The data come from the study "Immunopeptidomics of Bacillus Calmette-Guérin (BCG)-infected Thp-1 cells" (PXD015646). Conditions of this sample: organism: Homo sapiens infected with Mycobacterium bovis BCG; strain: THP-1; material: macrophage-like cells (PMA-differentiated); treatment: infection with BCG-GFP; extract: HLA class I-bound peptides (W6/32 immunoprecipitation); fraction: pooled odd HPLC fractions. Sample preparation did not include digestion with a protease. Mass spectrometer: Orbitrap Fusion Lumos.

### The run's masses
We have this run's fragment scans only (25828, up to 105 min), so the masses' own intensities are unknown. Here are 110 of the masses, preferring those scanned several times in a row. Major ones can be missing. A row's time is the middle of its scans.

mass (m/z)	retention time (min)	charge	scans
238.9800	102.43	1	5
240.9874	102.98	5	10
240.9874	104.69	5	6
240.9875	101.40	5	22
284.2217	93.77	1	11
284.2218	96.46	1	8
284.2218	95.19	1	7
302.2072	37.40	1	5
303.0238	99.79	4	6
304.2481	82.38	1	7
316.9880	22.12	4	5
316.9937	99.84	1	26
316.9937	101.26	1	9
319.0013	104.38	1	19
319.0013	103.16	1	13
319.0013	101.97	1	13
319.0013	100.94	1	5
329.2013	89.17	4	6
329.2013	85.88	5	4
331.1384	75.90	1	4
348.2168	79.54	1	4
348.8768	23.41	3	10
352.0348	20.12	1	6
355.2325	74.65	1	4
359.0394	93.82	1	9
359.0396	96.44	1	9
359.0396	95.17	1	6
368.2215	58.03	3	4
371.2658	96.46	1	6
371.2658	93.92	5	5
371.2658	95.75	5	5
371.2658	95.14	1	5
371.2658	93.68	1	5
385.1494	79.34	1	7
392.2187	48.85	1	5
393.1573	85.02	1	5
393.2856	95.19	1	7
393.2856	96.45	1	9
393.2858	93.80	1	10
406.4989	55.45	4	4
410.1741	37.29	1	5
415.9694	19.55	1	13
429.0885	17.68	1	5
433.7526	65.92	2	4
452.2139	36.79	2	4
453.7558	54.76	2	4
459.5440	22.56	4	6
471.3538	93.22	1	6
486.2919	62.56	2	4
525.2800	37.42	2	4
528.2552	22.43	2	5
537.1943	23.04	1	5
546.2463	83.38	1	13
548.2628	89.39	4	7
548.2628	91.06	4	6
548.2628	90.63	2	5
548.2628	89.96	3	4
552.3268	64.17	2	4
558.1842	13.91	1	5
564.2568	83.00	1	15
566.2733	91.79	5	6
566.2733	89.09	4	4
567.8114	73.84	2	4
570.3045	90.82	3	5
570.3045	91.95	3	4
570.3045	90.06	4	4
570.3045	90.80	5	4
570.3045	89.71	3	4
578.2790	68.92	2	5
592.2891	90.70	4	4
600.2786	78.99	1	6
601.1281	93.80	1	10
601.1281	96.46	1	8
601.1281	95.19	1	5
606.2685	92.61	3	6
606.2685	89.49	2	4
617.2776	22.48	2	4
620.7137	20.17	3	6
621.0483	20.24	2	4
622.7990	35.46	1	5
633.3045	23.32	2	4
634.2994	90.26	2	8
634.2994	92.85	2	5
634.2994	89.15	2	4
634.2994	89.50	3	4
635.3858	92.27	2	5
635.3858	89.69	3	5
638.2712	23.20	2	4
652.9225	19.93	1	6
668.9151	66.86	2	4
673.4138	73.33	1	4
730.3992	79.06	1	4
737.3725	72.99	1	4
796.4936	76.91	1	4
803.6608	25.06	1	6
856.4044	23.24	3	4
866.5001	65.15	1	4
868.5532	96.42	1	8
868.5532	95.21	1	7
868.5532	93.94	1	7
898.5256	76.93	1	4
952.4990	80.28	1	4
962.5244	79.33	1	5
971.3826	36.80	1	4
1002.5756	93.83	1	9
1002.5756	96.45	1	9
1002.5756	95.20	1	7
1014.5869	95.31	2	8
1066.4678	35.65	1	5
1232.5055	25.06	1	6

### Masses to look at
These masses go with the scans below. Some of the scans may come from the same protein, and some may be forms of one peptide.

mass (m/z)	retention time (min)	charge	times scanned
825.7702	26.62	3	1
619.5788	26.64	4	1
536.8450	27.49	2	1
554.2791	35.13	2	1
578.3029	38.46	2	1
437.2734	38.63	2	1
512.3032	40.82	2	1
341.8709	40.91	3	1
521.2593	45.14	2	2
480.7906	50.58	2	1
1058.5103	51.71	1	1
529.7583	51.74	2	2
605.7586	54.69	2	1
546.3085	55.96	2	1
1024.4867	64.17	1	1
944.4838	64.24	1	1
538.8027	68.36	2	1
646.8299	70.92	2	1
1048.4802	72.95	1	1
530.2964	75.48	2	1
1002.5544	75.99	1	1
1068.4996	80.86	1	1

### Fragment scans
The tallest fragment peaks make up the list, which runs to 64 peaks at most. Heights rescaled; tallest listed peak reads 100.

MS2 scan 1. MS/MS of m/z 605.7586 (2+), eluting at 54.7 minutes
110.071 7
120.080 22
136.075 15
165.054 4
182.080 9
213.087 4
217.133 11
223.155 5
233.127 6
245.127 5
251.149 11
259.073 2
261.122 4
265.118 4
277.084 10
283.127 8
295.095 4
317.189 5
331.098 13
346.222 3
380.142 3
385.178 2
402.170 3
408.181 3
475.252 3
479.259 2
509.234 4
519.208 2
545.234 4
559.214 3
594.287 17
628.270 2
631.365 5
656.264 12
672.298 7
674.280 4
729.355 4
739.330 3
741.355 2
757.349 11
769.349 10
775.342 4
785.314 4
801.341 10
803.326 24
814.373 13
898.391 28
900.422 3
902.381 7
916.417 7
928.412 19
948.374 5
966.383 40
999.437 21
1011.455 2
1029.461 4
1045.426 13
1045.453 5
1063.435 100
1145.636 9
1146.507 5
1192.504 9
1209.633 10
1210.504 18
Peptide: FPYEEHLEM[Oxidation] [near certain, 99%]
Annotation:
- 295.095: y2
- 408.181: y3
- 545.234: y4
- 674.280: y5
- 966.383: y7
- 1063.435: y8
- 245.127: b2
- 803.326: b6
- 402.170: b6++
- 916.417: b7
- 1045.453: b8
- 277.084: y2-H2O
- 656.264: y5-H2O
- 902.381: y7-CH4SO
- 948.374: y7-H2O
- 999.437: y8-CH4SO
- 1045.426: y8-H2O
- 785.314: b6-H2O
- 217.133: a2
- 775.342: a6
- 1210.504: prec
- 223.155: int HL-CO
- 233.127: int PY-CO
- 251.149: int HL
- 261.122: int PY
- 509.234: int EEHL
- 519.208: int PYEE
- 559.214: int YEEH
- 769.349: int PYEEHL
- 110.071: imm H
- 120.080: imm F
- 136.075: imm Y

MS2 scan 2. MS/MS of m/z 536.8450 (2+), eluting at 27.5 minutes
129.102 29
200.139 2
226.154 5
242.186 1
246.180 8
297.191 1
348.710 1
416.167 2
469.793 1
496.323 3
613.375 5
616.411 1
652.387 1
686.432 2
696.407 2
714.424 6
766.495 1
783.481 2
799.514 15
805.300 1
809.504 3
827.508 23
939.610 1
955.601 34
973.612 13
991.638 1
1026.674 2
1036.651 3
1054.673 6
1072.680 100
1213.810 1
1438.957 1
Peptide: RLQSKTIKV [near certain, 99%]
Annotation:
- 246.180: y2
- 613.375: b5
- 714.424: b6
- 827.508: b7
- 955.601: b8
- 696.407: b6-H2O
- 348.710: b6-H2O++
- 809.504: b7-H2O
- 469.793: b8-NH3++
- 686.432: a6
- 799.514: a7
- 1072.680: prec

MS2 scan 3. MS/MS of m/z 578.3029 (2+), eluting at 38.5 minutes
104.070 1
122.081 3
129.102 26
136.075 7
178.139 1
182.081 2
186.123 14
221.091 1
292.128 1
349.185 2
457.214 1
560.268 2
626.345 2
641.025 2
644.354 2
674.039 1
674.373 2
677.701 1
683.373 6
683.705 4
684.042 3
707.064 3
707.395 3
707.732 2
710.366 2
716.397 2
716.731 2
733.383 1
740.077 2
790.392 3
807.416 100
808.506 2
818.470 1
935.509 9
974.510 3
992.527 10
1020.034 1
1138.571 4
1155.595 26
Peptide: YGKPMRIQY [near certain, 99%]
Annotation:
- 182.081: y1
- 710.366: y5
- 807.416: y6
- 935.509: y7
- 992.527: y8
- 221.091: b2
- 349.185: b3
- 733.383: b6
- 292.128: y2-H2O
- 790.392: y6-NH3
- 1155.595: prec
- 186.123: int GK
- 626.345: int PMRIQ
- 136.075: imm Y

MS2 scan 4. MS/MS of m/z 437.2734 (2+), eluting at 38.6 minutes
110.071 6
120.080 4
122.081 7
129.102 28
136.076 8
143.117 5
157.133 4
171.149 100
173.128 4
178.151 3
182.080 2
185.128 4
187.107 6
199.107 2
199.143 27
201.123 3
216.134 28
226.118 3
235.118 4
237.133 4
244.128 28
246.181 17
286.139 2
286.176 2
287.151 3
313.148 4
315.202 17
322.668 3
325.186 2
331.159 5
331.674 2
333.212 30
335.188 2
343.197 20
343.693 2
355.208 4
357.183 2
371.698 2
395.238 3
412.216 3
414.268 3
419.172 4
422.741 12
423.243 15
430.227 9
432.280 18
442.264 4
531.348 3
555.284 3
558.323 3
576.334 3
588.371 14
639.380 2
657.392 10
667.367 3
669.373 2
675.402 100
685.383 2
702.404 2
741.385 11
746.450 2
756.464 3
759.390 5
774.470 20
Peptide: VVSGVVSKV [near certain, 99%]
Annotation:
- 246.181: y2
- 333.212: y3
- 432.280: y4
- 531.348: y5
- 588.371: y6
- 675.402: y7
- 774.470: y8
- 199.143: b2
- 286.176: b3
- 343.197: b4
- 442.264: b5
- 756.464: b8
- 315.202: y3-H2O
- 414.268: y4-H2O
- 657.392: y7-H2O
- 325.186: b4-H2O
- 171.149: a2
- 187.107: int VS
- 216.134: int SK
- 226.118: int VSG-H2O
- 244.128: int VSG

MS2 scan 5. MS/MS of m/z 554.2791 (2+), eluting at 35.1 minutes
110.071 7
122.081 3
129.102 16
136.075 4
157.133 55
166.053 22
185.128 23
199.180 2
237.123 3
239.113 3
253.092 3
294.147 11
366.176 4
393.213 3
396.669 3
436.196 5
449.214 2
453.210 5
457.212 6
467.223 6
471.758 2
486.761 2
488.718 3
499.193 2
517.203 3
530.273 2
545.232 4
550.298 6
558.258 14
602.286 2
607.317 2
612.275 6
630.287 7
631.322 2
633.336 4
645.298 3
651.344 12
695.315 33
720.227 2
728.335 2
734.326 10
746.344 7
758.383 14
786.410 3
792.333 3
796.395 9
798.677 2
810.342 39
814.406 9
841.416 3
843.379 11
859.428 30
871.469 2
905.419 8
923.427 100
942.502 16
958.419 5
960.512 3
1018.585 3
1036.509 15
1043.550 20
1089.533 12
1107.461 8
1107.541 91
Peptide: AILDHTYKM[Oxidation] [near certain, 99%]
Annotation:
- 166.053: y1
- 294.147: y2
- 457.212: y3
- 558.258: y4
- 695.315: y5
- 810.342: y6
- 923.427: y7
- 1036.509: y8
- 185.128: b2
- 550.298: b5
- 651.344: b6
- 814.406: b7
- 942.502: b8
- 471.758: b8++
- 393.213: y3-CH4SO
- 631.322: y5-CH4SO
- 746.344: y6-CH4SO
- 792.333: y6-H2O
- 396.669: y6-H2O++
- 859.428: y7-CH4SO
- 905.419: y7-H2O
- 453.210: y7-H2O++
- 633.336: b6-H2O
- 796.395: b7-H2O
- 157.133: a2
- 786.410: a7
- 1107.541: prec
- 239.113: int HT
- 253.092: int DH
- 366.176: int LDH
- 467.223: int LDHT
- 517.203: int DHTY
- 530.273: int HTYK
- 110.071: imm H
- 136.075: imm Y

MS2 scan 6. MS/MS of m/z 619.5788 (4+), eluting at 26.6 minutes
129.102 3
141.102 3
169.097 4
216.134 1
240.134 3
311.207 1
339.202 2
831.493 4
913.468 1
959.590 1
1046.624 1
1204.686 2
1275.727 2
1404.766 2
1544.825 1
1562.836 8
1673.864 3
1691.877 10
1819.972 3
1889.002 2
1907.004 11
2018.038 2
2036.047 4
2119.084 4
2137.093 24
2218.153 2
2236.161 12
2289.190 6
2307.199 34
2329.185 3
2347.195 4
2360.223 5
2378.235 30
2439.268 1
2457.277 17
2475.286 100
Peptide: PAAVTESKEGTEASASKGLEKKEK [near certain, 99%]
Annotation:
- 831.493: y7
- 959.590: y8
- 1046.624: y9
- 1204.686: y11
- 1275.727: y12
- 1404.766: y13
- 1562.836: y15
- 1691.877: y16
- 1819.972: y17
- 1907.004: y18
- 2036.047: y19
- 2137.093: y20
- 2236.161: y21
- 2307.199: y22
- 2378.235: y23
- 169.097: b2
- 240.134: b3
- 339.202: b4
- 913.468: b9
- 2329.185: b23
- 129.102: y1-H2O
- 1544.825: y15-H2O
- 1673.864: y16-H2O
- 1889.002: y18-H2O
- 2018.038: y19-H2O
- 2119.084: y20-H2O
- 2218.153: y21-H2O
- 2289.190: y22-H2O
- 2360.223: y23-H2O
- 141.102: a2
- 311.207: a4
- 2475.286: prec
- 216.134: int SK

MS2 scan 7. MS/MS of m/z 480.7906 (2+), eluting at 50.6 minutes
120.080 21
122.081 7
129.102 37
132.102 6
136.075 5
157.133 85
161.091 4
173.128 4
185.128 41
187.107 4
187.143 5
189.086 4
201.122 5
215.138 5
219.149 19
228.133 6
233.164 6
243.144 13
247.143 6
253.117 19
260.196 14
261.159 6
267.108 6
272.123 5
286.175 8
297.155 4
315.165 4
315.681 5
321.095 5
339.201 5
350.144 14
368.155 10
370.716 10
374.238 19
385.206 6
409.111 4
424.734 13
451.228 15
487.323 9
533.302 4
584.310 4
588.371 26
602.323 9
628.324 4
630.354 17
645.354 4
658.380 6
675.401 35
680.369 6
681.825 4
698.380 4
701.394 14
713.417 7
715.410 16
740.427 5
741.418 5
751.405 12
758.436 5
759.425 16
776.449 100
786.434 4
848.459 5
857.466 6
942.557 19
Peptide: ALTSTLNKL [near certain, 99%]
Annotation:
- 132.102: y1
- 260.196: y2
- 374.238: y3
- 487.323: y4
- 588.371: y5
- 675.401: y6
- 776.449: y7
- 185.128: b2
- 286.175: b3
- 658.380: y6-NH3
- 758.436: y7-H2O
- 759.425: y7-NH3
- 157.133: a2
- 161.091: int TS-CO
- 187.143: int LT-CO
- 189.086: int TS
- 215.138: int LT
- 228.133: int LN
- 243.144: int NK

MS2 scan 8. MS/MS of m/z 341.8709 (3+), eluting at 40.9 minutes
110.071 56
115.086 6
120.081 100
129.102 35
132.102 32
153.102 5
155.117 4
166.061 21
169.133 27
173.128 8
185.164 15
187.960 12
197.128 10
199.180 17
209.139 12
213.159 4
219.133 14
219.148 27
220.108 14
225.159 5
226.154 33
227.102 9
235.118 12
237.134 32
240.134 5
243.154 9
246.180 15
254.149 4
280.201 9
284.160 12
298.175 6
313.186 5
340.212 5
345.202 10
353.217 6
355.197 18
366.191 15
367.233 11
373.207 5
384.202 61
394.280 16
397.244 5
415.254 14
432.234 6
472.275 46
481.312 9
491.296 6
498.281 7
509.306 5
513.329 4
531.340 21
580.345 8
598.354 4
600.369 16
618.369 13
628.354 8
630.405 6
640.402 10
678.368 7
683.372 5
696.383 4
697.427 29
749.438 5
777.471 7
Peptide: FVHPKPVSL [near certain, 99%]
Annotation:
- 132.102: y1
- 219.133: y2
- 415.254: y4
- 640.402: y6
- 384.202: b3
- 397.244: y4-H2O
- 366.191: b3-H2O
- 219.148: a2
- 284.160: int PVS
- 509.306: int PKPVS
- 110.071: imm H
- 120.081: imm F

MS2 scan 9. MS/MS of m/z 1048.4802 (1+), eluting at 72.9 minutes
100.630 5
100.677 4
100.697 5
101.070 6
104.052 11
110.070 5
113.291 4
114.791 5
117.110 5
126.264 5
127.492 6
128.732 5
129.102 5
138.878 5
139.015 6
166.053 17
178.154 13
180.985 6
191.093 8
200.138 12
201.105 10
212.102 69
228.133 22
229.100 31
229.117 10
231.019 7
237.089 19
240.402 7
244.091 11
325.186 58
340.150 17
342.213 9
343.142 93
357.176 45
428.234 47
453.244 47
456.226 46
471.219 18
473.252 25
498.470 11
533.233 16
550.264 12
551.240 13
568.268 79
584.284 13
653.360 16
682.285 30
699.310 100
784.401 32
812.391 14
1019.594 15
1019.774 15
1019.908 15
Peptide: MPNLQDIAM[Oxidation] [near certain, 99%]
Annotation:
- 166.053: y1
- 237.089: y2
- 229.100: b2
- 343.142: b3
- 456.226: b4
- 584.284: b5
- 699.310: b6
- 812.391: b7
- 682.285: b6-NH3
- 201.105: a2
- 428.234: a4
- 784.401: a7
- 325.186: int PNL
- 357.176: int LQD
- 453.244: int PNLQ
- 471.219: int NLQD
- 568.268: int PNLQD
- 101.070: imm Q
- 104.052: imm M

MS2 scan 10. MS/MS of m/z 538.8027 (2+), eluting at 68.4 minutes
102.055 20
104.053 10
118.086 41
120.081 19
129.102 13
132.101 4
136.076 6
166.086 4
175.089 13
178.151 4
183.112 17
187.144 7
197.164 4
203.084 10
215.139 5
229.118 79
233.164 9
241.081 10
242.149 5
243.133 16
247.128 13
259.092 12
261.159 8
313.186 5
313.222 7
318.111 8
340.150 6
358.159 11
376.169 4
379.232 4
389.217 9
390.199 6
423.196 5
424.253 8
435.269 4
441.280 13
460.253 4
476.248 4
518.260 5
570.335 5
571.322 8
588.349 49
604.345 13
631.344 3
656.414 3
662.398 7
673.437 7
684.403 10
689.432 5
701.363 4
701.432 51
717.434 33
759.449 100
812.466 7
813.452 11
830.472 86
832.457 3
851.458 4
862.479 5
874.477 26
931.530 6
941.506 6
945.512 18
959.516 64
Peptide: KALQFLEEV [near certain, 99%]
Annotation:
- 118.086: y1
- 247.128: y2
- 376.169: y3
- 313.222: b3
- 441.280: b4
- 588.349: b5
- 701.432: b6
- 830.472: b7
- 959.516: b8
- 229.118: y2-H2O
- 358.159: y3-H2O
- 183.112: b2-NH3
- 424.253: b4-NH3
- 570.335: b5-H2O
- 571.322: b5-NH3
- 684.403: b6-NH3
- 812.466: b7-H2O
- 813.452: b7-NH3
- 941.506: b8-H2O
- 673.437: a6
- 215.139: int LE-CO
- 233.164: int FL-CO
- 241.081: int EE-H2O
- 242.149: int LQ
- 243.133: int LE
- 259.092: int EE
- 261.159: int FL
- 313.186: int ALQ
- 389.217: int LQF
- 390.199: int FLE
- 460.253: int ALQF
- 518.260: int QFLE
- 102.055: imm E
- 120.081: imm F

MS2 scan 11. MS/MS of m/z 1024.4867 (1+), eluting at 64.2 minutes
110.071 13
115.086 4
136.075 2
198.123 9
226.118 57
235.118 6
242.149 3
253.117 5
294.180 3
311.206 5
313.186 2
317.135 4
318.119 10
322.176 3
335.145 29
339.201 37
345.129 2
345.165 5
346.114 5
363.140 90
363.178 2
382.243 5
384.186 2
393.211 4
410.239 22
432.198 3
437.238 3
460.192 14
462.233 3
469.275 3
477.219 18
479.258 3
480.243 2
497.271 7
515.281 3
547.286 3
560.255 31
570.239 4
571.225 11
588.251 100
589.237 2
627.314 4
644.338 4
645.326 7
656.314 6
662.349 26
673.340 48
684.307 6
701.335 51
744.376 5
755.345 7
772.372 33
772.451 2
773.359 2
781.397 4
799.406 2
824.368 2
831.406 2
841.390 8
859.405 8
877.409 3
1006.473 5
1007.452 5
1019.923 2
Peptide: [Gln->pyro-Glu]-QNHPQLASF [near certain, 99%]
Annotation:
- 253.117: y2
- 437.238: y4
- 662.349: y6
- 799.406: y7
- 363.140: b3
- 460.192: b4
- 588.251: b5
- 701.335: b6
- 772.372: b7
- 859.405: b8
- 547.286: y5-H2O
- 644.338: y6-H2O
- 645.326: y6-NH3
- 781.397: y7-H2O
- 570.239: b5-H2O
- 571.225: b5-NH3
- 684.307: b6-NH3
- 755.345: b7-NH3
- 841.390: b8-H2O
- 335.145: a3
- 432.198: a4
- 560.255: a5
- 673.340: a6
- 744.376: a7
- 831.406: a8
- 1006.473: prec-H2O
- 1007.452: prec-NH3
- 198.123: int PQ-CO
- 226.118: int PQ
- 235.118: int HP
- 242.149: int QL
- 313.186: int QLA
- 339.201: int PQL
- 363.178: int HPQ
- 410.239: int PQLA
- 477.219: int NHPQ
- 497.271: int PQLAS
- 110.071: imm H

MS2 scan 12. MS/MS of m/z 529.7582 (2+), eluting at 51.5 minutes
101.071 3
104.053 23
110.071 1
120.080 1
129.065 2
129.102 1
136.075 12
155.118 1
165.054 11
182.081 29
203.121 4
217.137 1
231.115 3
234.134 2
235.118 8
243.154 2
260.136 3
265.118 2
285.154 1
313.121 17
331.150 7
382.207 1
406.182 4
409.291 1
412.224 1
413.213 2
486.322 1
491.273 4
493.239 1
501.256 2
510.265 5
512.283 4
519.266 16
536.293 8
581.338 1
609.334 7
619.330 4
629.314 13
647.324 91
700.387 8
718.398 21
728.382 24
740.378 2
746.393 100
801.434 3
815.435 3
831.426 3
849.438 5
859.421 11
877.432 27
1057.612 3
Peptide: HPNGLQVMY [near certain, 99%]
Annotation:
- 182.081: y1
- 313.121: y2
- 235.118: b2
- 406.182: b4
- 519.266: b5
- 260.136: b5++
- 647.324: b6
- 746.393: b7
- 877.432: b8
- 331.150: b3-H2O
- 501.256: b5-H2O
- 629.314: b6-H2O
- 728.382: b7-H2O
- 859.421: b8-H2O
- 491.273: a5
- 619.330: a6
- 718.398: a7
- 849.438: a8
- 203.121: int VM-CO
- 231.115: int VM
- 285.154: int NGL
- 382.207: int PNGL
- 413.213: int NGLQ
- 510.265: int PNGLQ
- 609.334: int PNGLQV
- 101.071: imm Q
- 104.053: imm M
- 110.071: imm H
- 136.075: imm Y

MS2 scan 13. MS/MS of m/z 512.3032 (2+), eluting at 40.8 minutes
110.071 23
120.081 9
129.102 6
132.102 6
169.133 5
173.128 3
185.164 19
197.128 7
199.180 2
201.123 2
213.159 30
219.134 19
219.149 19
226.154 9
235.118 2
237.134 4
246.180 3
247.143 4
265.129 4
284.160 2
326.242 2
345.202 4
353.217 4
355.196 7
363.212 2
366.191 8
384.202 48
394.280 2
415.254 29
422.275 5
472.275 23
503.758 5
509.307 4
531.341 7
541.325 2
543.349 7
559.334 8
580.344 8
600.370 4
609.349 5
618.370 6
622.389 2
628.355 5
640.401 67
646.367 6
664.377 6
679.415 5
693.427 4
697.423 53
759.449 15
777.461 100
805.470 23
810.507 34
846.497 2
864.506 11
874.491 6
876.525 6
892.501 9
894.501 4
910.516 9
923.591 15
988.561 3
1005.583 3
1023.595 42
The same neutral mass as scan 8, at another charge and at about the same time. The peaks in common include scan 8's b3, y1, y2, y4 and y6.
Peptide: FVHPKPVSL [near certain, 99%]
Annotation:
- 132.102: y1
- 219.134: y2
- 415.254: y4
- 543.349: y5
- 640.401: y6
- 777.461: y7
- 876.525: y8
- 247.143: b2
- 384.202: b3
- 609.349: b5
- 805.470: b7
- 892.501: b8
- 201.123: y2-H2O
- 622.389: y6-H2O
- 759.449: y7-H2O
- 366.191: b3-H2O
- 874.491: b8-H2O
- 219.149: a2
- 864.506: a8
- 1023.595: prec
- 169.133: int PV-CO
- 197.128: int PV
- 226.154: int PK
- 235.118: int HP
- 237.134: int VH
- 284.160: int PVS
- 363.212: int HPK
- 422.275: int PKPV
- 509.307: int PKPVS
- 110.071: imm H
- 120.081: imm F

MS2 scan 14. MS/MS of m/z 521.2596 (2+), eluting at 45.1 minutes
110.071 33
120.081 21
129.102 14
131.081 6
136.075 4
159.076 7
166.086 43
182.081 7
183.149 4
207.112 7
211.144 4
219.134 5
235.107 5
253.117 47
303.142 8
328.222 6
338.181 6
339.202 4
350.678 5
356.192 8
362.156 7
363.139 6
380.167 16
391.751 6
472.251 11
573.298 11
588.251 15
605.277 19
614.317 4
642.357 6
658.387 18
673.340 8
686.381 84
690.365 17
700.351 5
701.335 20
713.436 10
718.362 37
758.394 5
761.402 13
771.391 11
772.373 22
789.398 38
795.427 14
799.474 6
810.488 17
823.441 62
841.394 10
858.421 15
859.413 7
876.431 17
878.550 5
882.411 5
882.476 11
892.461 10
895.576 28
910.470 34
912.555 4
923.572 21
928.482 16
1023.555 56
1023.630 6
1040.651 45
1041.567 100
Relative to scan 11, this peptide measures about 17.03 Da heavier. Recurring here: scan 11's y2. Shifted by that mass: scan 11's b3 to 380.167, b5 to 605.277, b6 to 718.362, b7 to 789.398, b8 to 876.431.
Peptide: QNHPQLASF [near certain, 99%]
Annotation:
- 166.086: y1
- 253.117: y2
- 380.167: b3
- 605.277: b5
- 303.142: b5++
- 718.362: b6
- 789.398: b7
- 876.431: b8
- 235.107: y2-H2O
- 362.156: b3-H2O
- 363.139: b3-NH3
- 588.251: b5-NH3
- 700.351: b6-H2O
- 701.335: b6-NH3
- 350.678: b6-H2O++
- 771.391: b7-H2O
- 772.373: b7-NH3
- 858.421: b8-H2O
- 690.365: a6
- 761.402: a7
- 339.202: int PQL
- 110.071: imm H
- 120.081: imm F

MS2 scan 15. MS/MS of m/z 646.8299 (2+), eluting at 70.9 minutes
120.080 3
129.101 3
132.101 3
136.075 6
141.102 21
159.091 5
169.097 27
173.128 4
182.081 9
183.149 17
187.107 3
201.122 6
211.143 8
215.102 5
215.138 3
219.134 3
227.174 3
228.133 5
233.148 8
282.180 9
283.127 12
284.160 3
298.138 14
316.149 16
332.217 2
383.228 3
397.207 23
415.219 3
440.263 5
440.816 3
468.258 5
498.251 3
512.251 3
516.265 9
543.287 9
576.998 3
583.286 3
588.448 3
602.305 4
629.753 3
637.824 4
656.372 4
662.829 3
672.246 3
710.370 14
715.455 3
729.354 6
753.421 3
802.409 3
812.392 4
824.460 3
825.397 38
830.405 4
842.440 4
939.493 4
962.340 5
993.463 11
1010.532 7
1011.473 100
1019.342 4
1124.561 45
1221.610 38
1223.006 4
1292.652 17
Peptide: APIWDKLGETY [near certain, 99%]
Annotation:
- 182.081: y1
- 283.127: y2
- 710.370: y6
- 825.397: y7
- 1011.473: y8
- 1124.561: y9
- 1221.610: y10
- 169.097: b2
- 282.180: b3
- 468.258: b4
- 583.286: b5
- 824.460: b7
- 1010.532: b9
- 993.463: y8-H2O
- 602.305: y10-H2O++
- 141.102: a2
- 440.263: a4
- 637.824: prec-H2O++
- 1292.652: prec
- 183.149: int PI-CO
- 211.143: int PI
- 512.251: int PIWD
- 543.287: int IWDK
- 136.075: imm Y
- 159.091: imm W

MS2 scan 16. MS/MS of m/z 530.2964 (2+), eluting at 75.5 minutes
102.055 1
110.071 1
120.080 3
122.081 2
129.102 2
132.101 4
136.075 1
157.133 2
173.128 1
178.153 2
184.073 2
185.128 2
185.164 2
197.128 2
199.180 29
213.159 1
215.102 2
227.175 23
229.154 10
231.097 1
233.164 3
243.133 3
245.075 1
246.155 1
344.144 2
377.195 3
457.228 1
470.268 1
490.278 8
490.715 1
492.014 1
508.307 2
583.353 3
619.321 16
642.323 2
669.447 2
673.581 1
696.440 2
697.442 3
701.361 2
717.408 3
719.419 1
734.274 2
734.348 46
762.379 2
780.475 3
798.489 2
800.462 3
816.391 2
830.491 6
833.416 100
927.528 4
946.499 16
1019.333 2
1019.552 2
Peptide: LLVDEIMRA [near certain, 99%]
Annotation:
- 246.155: y2
- 377.195: y3
- 490.278: y4
- 619.321: y5
- 734.348: y6
- 833.416: y7
- 946.499: y8
- 227.175: b2
- 816.391: y7-NH3
- 199.180: a2
- 185.164: int LV-CO
- 213.159: int LV
- 215.102: int VD
- 243.133: int EI
- 245.075: int DE
- 344.144: int VDE
- 457.228: int LVDE
- 102.055: imm E

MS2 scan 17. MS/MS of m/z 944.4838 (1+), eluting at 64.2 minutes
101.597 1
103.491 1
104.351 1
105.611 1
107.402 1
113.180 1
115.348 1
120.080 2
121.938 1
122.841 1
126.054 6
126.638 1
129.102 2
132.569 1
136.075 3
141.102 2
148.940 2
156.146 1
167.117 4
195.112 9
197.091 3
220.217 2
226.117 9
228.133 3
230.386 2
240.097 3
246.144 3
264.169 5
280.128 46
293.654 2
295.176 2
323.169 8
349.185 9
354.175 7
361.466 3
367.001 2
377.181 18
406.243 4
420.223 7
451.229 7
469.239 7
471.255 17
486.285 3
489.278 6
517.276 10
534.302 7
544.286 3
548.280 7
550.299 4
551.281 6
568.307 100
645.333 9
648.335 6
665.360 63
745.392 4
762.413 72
Peptide: [Gln->pyro-Glu]-QAPPPPQQV [near certain, 99%]
Annotation:
- 246.144: y2
- 471.255: y4
- 568.307: y5
- 665.360: y6
- 762.413: y7
- 280.128: b3
- 377.181: b4
- 228.133: y2-H2O
- 551.281: y5-NH3
- 648.335: y6-NH3
- 745.392: y7-NH3
- 349.185: a4
- 167.117: int PP-CO
- 195.112: int PP
- 226.117: int PQ
- 323.169: int PPQ
- 354.175: int PQQ
- 420.223: int PPPQ
- 451.229: int PPQQ
- 517.276: int PPPPQ
- 548.280: int PPPQQ
- 645.333: int PPPPQQ

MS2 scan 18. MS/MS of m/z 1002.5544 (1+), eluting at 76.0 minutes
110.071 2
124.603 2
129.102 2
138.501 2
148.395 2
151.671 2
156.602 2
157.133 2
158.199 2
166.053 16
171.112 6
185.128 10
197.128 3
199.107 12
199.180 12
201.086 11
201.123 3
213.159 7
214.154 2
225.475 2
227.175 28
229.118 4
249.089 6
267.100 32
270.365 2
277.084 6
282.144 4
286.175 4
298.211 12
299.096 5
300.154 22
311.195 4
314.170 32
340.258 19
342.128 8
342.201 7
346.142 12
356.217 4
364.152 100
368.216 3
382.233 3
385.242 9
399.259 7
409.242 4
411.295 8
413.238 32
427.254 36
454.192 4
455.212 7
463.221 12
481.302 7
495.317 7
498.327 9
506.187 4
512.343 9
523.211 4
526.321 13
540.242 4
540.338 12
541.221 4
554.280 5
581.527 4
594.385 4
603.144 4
Peptide: ILLAEVPTM[Oxidation] [near certain, 99%]
Annotation:
- 166.053: y1
- 267.100: y2
- 364.152: y3
- 463.221: y4
- 227.175: b2
- 340.258: b3
- 411.295: b4
- 540.338: b5
- 249.089: y2-H2O
- 300.154: y3-CH4SO
- 346.142: y3-H2O
- 199.180: a2
- 512.343: a5
- 298.211: int LLA
- 314.170: int LAE
- 413.238: int LAEV
- 427.254: int LLAE

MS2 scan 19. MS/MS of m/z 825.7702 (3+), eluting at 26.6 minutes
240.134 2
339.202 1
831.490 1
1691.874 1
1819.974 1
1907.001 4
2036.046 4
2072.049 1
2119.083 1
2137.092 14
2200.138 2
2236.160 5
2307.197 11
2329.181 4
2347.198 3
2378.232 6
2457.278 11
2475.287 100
The same neutral mass as scan 6, at another charge and at about the same time. The peaks in common include that scan's y16, y17, y18, y19, y20, y21, y22 and y23.
Peptide: PAAVTESKEGTEASASKGLEKKEK [near certain, 99%]
Annotation:
- 831.490: y7
- 1691.874: y16
- 1819.974: y17
- 1907.001: y18
- 2036.046: y19
- 2137.092: y20
- 2236.160: y21
- 2307.197: y22
- 2378.232: y23
- 240.134: b3
- 339.202: b4
- 2072.049: b21
- 2200.138: b22
- 2329.181: b23
- 2119.083: y20-H2O
- 2475.287: prec

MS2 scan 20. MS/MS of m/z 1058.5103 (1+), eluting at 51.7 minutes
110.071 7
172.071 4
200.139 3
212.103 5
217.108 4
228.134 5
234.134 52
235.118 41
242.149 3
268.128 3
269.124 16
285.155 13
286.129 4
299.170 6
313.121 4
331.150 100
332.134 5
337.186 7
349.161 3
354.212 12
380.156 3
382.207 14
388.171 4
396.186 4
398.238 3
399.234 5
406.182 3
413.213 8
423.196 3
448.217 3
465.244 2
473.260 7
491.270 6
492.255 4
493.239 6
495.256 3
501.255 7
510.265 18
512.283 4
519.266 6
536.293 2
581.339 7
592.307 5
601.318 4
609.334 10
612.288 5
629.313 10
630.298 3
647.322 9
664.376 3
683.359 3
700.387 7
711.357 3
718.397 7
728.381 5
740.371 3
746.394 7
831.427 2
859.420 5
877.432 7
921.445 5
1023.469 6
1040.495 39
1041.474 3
The same neutral mass as scan 12, at another charge and at about the same time. Shared peaks include that scan's b2, b4, b5, b6, b7, b8 and y2.
Peptide: HPNGLQVMY [near certain, 99%]
Annotation:
- 313.121: y2
- 921.445: y8
- 235.118: b2
- 349.161: b3
- 406.182: b4
- 519.266: b5
- 647.322: b6
- 746.394: b7
- 877.432: b8
- 388.171: b4-H2O
- 501.255: b5-H2O
- 629.313: b6-H2O
- 630.298: b6-NH3
- 728.381: b7-H2O
- 859.420: b8-H2O
- 491.270: a5
- 718.397: a7
- 1040.495: prec-H2O
- 1041.474: prec-NH3
- 269.124: int PNG
- 285.155: int NGL
- 299.170: int GLQ
- 382.207: int PNGL
- 398.238: int GLQV
- 413.213: int NGLQ
- 510.265: int PNGLQ
- 609.334: int PNGLQV
- 110.071: imm H

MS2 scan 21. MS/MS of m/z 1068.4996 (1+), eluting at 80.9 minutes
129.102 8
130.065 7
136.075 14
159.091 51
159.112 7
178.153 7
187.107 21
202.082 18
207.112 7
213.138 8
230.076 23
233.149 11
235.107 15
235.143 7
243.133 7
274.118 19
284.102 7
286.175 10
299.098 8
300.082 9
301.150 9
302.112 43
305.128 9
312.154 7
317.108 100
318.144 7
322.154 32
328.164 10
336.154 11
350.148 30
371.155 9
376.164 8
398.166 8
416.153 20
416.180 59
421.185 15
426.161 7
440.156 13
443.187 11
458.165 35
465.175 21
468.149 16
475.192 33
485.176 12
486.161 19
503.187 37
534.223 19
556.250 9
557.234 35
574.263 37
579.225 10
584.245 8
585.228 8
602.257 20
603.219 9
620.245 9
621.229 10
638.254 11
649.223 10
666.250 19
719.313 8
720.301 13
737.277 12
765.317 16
Peptide: VSNDWYATL [near certain, 99%]
Annotation:
- 233.149: y2
- 187.107: b2
- 301.150: b3
- 416.180: b4
- 602.257: b5
- 765.317: b6
- 286.175: y3-H2O
- 398.166: b4-H2O
- 584.245: b5-H2O
- 585.228: b5-NH3
- 159.112: a2
- 574.263: a5
- 299.098: int SND-H2O
- 317.108: int SND
- 318.144: int YAT-H2O
- 336.154: int YAT
- 416.153: int NDW
- 421.185: int WYA
- 465.175: int DWY
- 503.187: int SNDW
- 136.075: imm Y
- 159.091: imm W

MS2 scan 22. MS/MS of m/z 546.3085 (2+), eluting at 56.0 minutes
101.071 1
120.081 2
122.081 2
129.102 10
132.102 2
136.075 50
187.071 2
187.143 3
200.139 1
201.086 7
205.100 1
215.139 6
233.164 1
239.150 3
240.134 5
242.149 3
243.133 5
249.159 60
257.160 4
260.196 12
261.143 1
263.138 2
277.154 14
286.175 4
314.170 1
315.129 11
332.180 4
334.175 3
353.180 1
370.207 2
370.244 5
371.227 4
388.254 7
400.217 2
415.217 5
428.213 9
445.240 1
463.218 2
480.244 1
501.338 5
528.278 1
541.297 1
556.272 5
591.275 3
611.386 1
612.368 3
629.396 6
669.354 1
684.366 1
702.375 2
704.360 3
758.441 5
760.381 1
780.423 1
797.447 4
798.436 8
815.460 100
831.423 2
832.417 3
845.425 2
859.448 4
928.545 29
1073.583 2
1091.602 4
Peptide: YLGEQIQKL [near certain, 99%]
Annotation:
- 132.102: y1
- 260.196: y2
- 388.254: y3
- 501.338: y4
- 629.396: y5
- 758.441: y6
- 815.460: y7
- 928.545: y8
- 277.154: b2
- 334.175: b3
- 463.218: b4
- 591.275: b5
- 704.360: b6
- 832.417: b7
- 370.244: y3-H2O
- 371.227: y3-NH3
- 612.368: y5-NH3
- 797.447: y7-H2O
- 798.436: y7-NH3
- 249.159: a2
- 1091.602: prec
- 187.071: int GE
- 242.149: int QI
- 257.160: int QK
- 315.129: int GEQ
- 370.207: int QIQ
- 428.213: int LGEQ
- 101.071: imm Q
- 136.075: imm Y

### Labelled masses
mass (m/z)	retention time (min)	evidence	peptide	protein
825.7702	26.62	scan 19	PAAVTESKEGTEASASKGLEKKEK	HM13
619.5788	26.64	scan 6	PAAVTESKEGTEASASKGLEKKEK	HM13
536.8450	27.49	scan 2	RLQSKTIKV	ELAVL1
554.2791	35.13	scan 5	AILDHTYKM[Oxidation]	ACTL6A
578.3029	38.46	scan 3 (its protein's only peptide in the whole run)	YGKPMRIQY	SNRPB2 (rests on one peptide)
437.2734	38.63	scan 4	VVSGVVSKV	CKAP5
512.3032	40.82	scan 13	FVHPKPVSL	MLXIP
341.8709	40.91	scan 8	FVHPKPVSL	MLXIP
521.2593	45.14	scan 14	QNHPQLASF	TSPYL5
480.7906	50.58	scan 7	ALTSTLNKL	OS9
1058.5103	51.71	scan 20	HPNGLQVMY	COG2
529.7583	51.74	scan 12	HPNGLQVMY	COG2
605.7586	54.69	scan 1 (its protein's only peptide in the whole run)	FPYEEHLEM[Oxidation]	EEF2KMT (rests on one peptide)
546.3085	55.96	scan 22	YLGEQIQKL	COG2
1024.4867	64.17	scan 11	[Gln->pyro-Glu]-QNHPQLASF	TSPYL5
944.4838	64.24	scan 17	[Gln->pyro-Glu]-QAPPPPQQV	FOXJ3
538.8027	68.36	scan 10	KALQFLEEV	CCT6A
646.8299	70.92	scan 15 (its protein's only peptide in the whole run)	APIWDKLGETY	P4HB (rests on one peptide)
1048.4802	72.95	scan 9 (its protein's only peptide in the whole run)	MPNLQDIAM[Oxidation]	DENND3 (rests on one peptide)
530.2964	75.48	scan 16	LLVDEIMRA	CCT6A (or a close relative)
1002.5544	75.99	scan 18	ILLAEVPTM[Oxidation]	POLR1C
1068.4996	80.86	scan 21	VSNDWYATL	FOXJ3

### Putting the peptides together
- Scans 10 and 16: 2 peptides of T-complex protein 1 subunit zeta (CCT6A, P40227, Homo sapiens). These scans cover residues 129-137 and 516-524 of its 531 residues. 1 of the peptides could also come from a close relative.
- Scans 12, 20 and 22: 2 peptides of Conserved oligomeric Golgi complex subunit 2 (COG2, Q14746, Homo sapiens). These scans cover residues 268-276 and 701-709 of its 738 residues.
- Scans 17 and 21: 2 peptides of Forkhead box protein J3 (FOXJ3, Q9UPW0, Homo sapiens). These scans cover residues 438-446 and 452-460 of its 622 residues.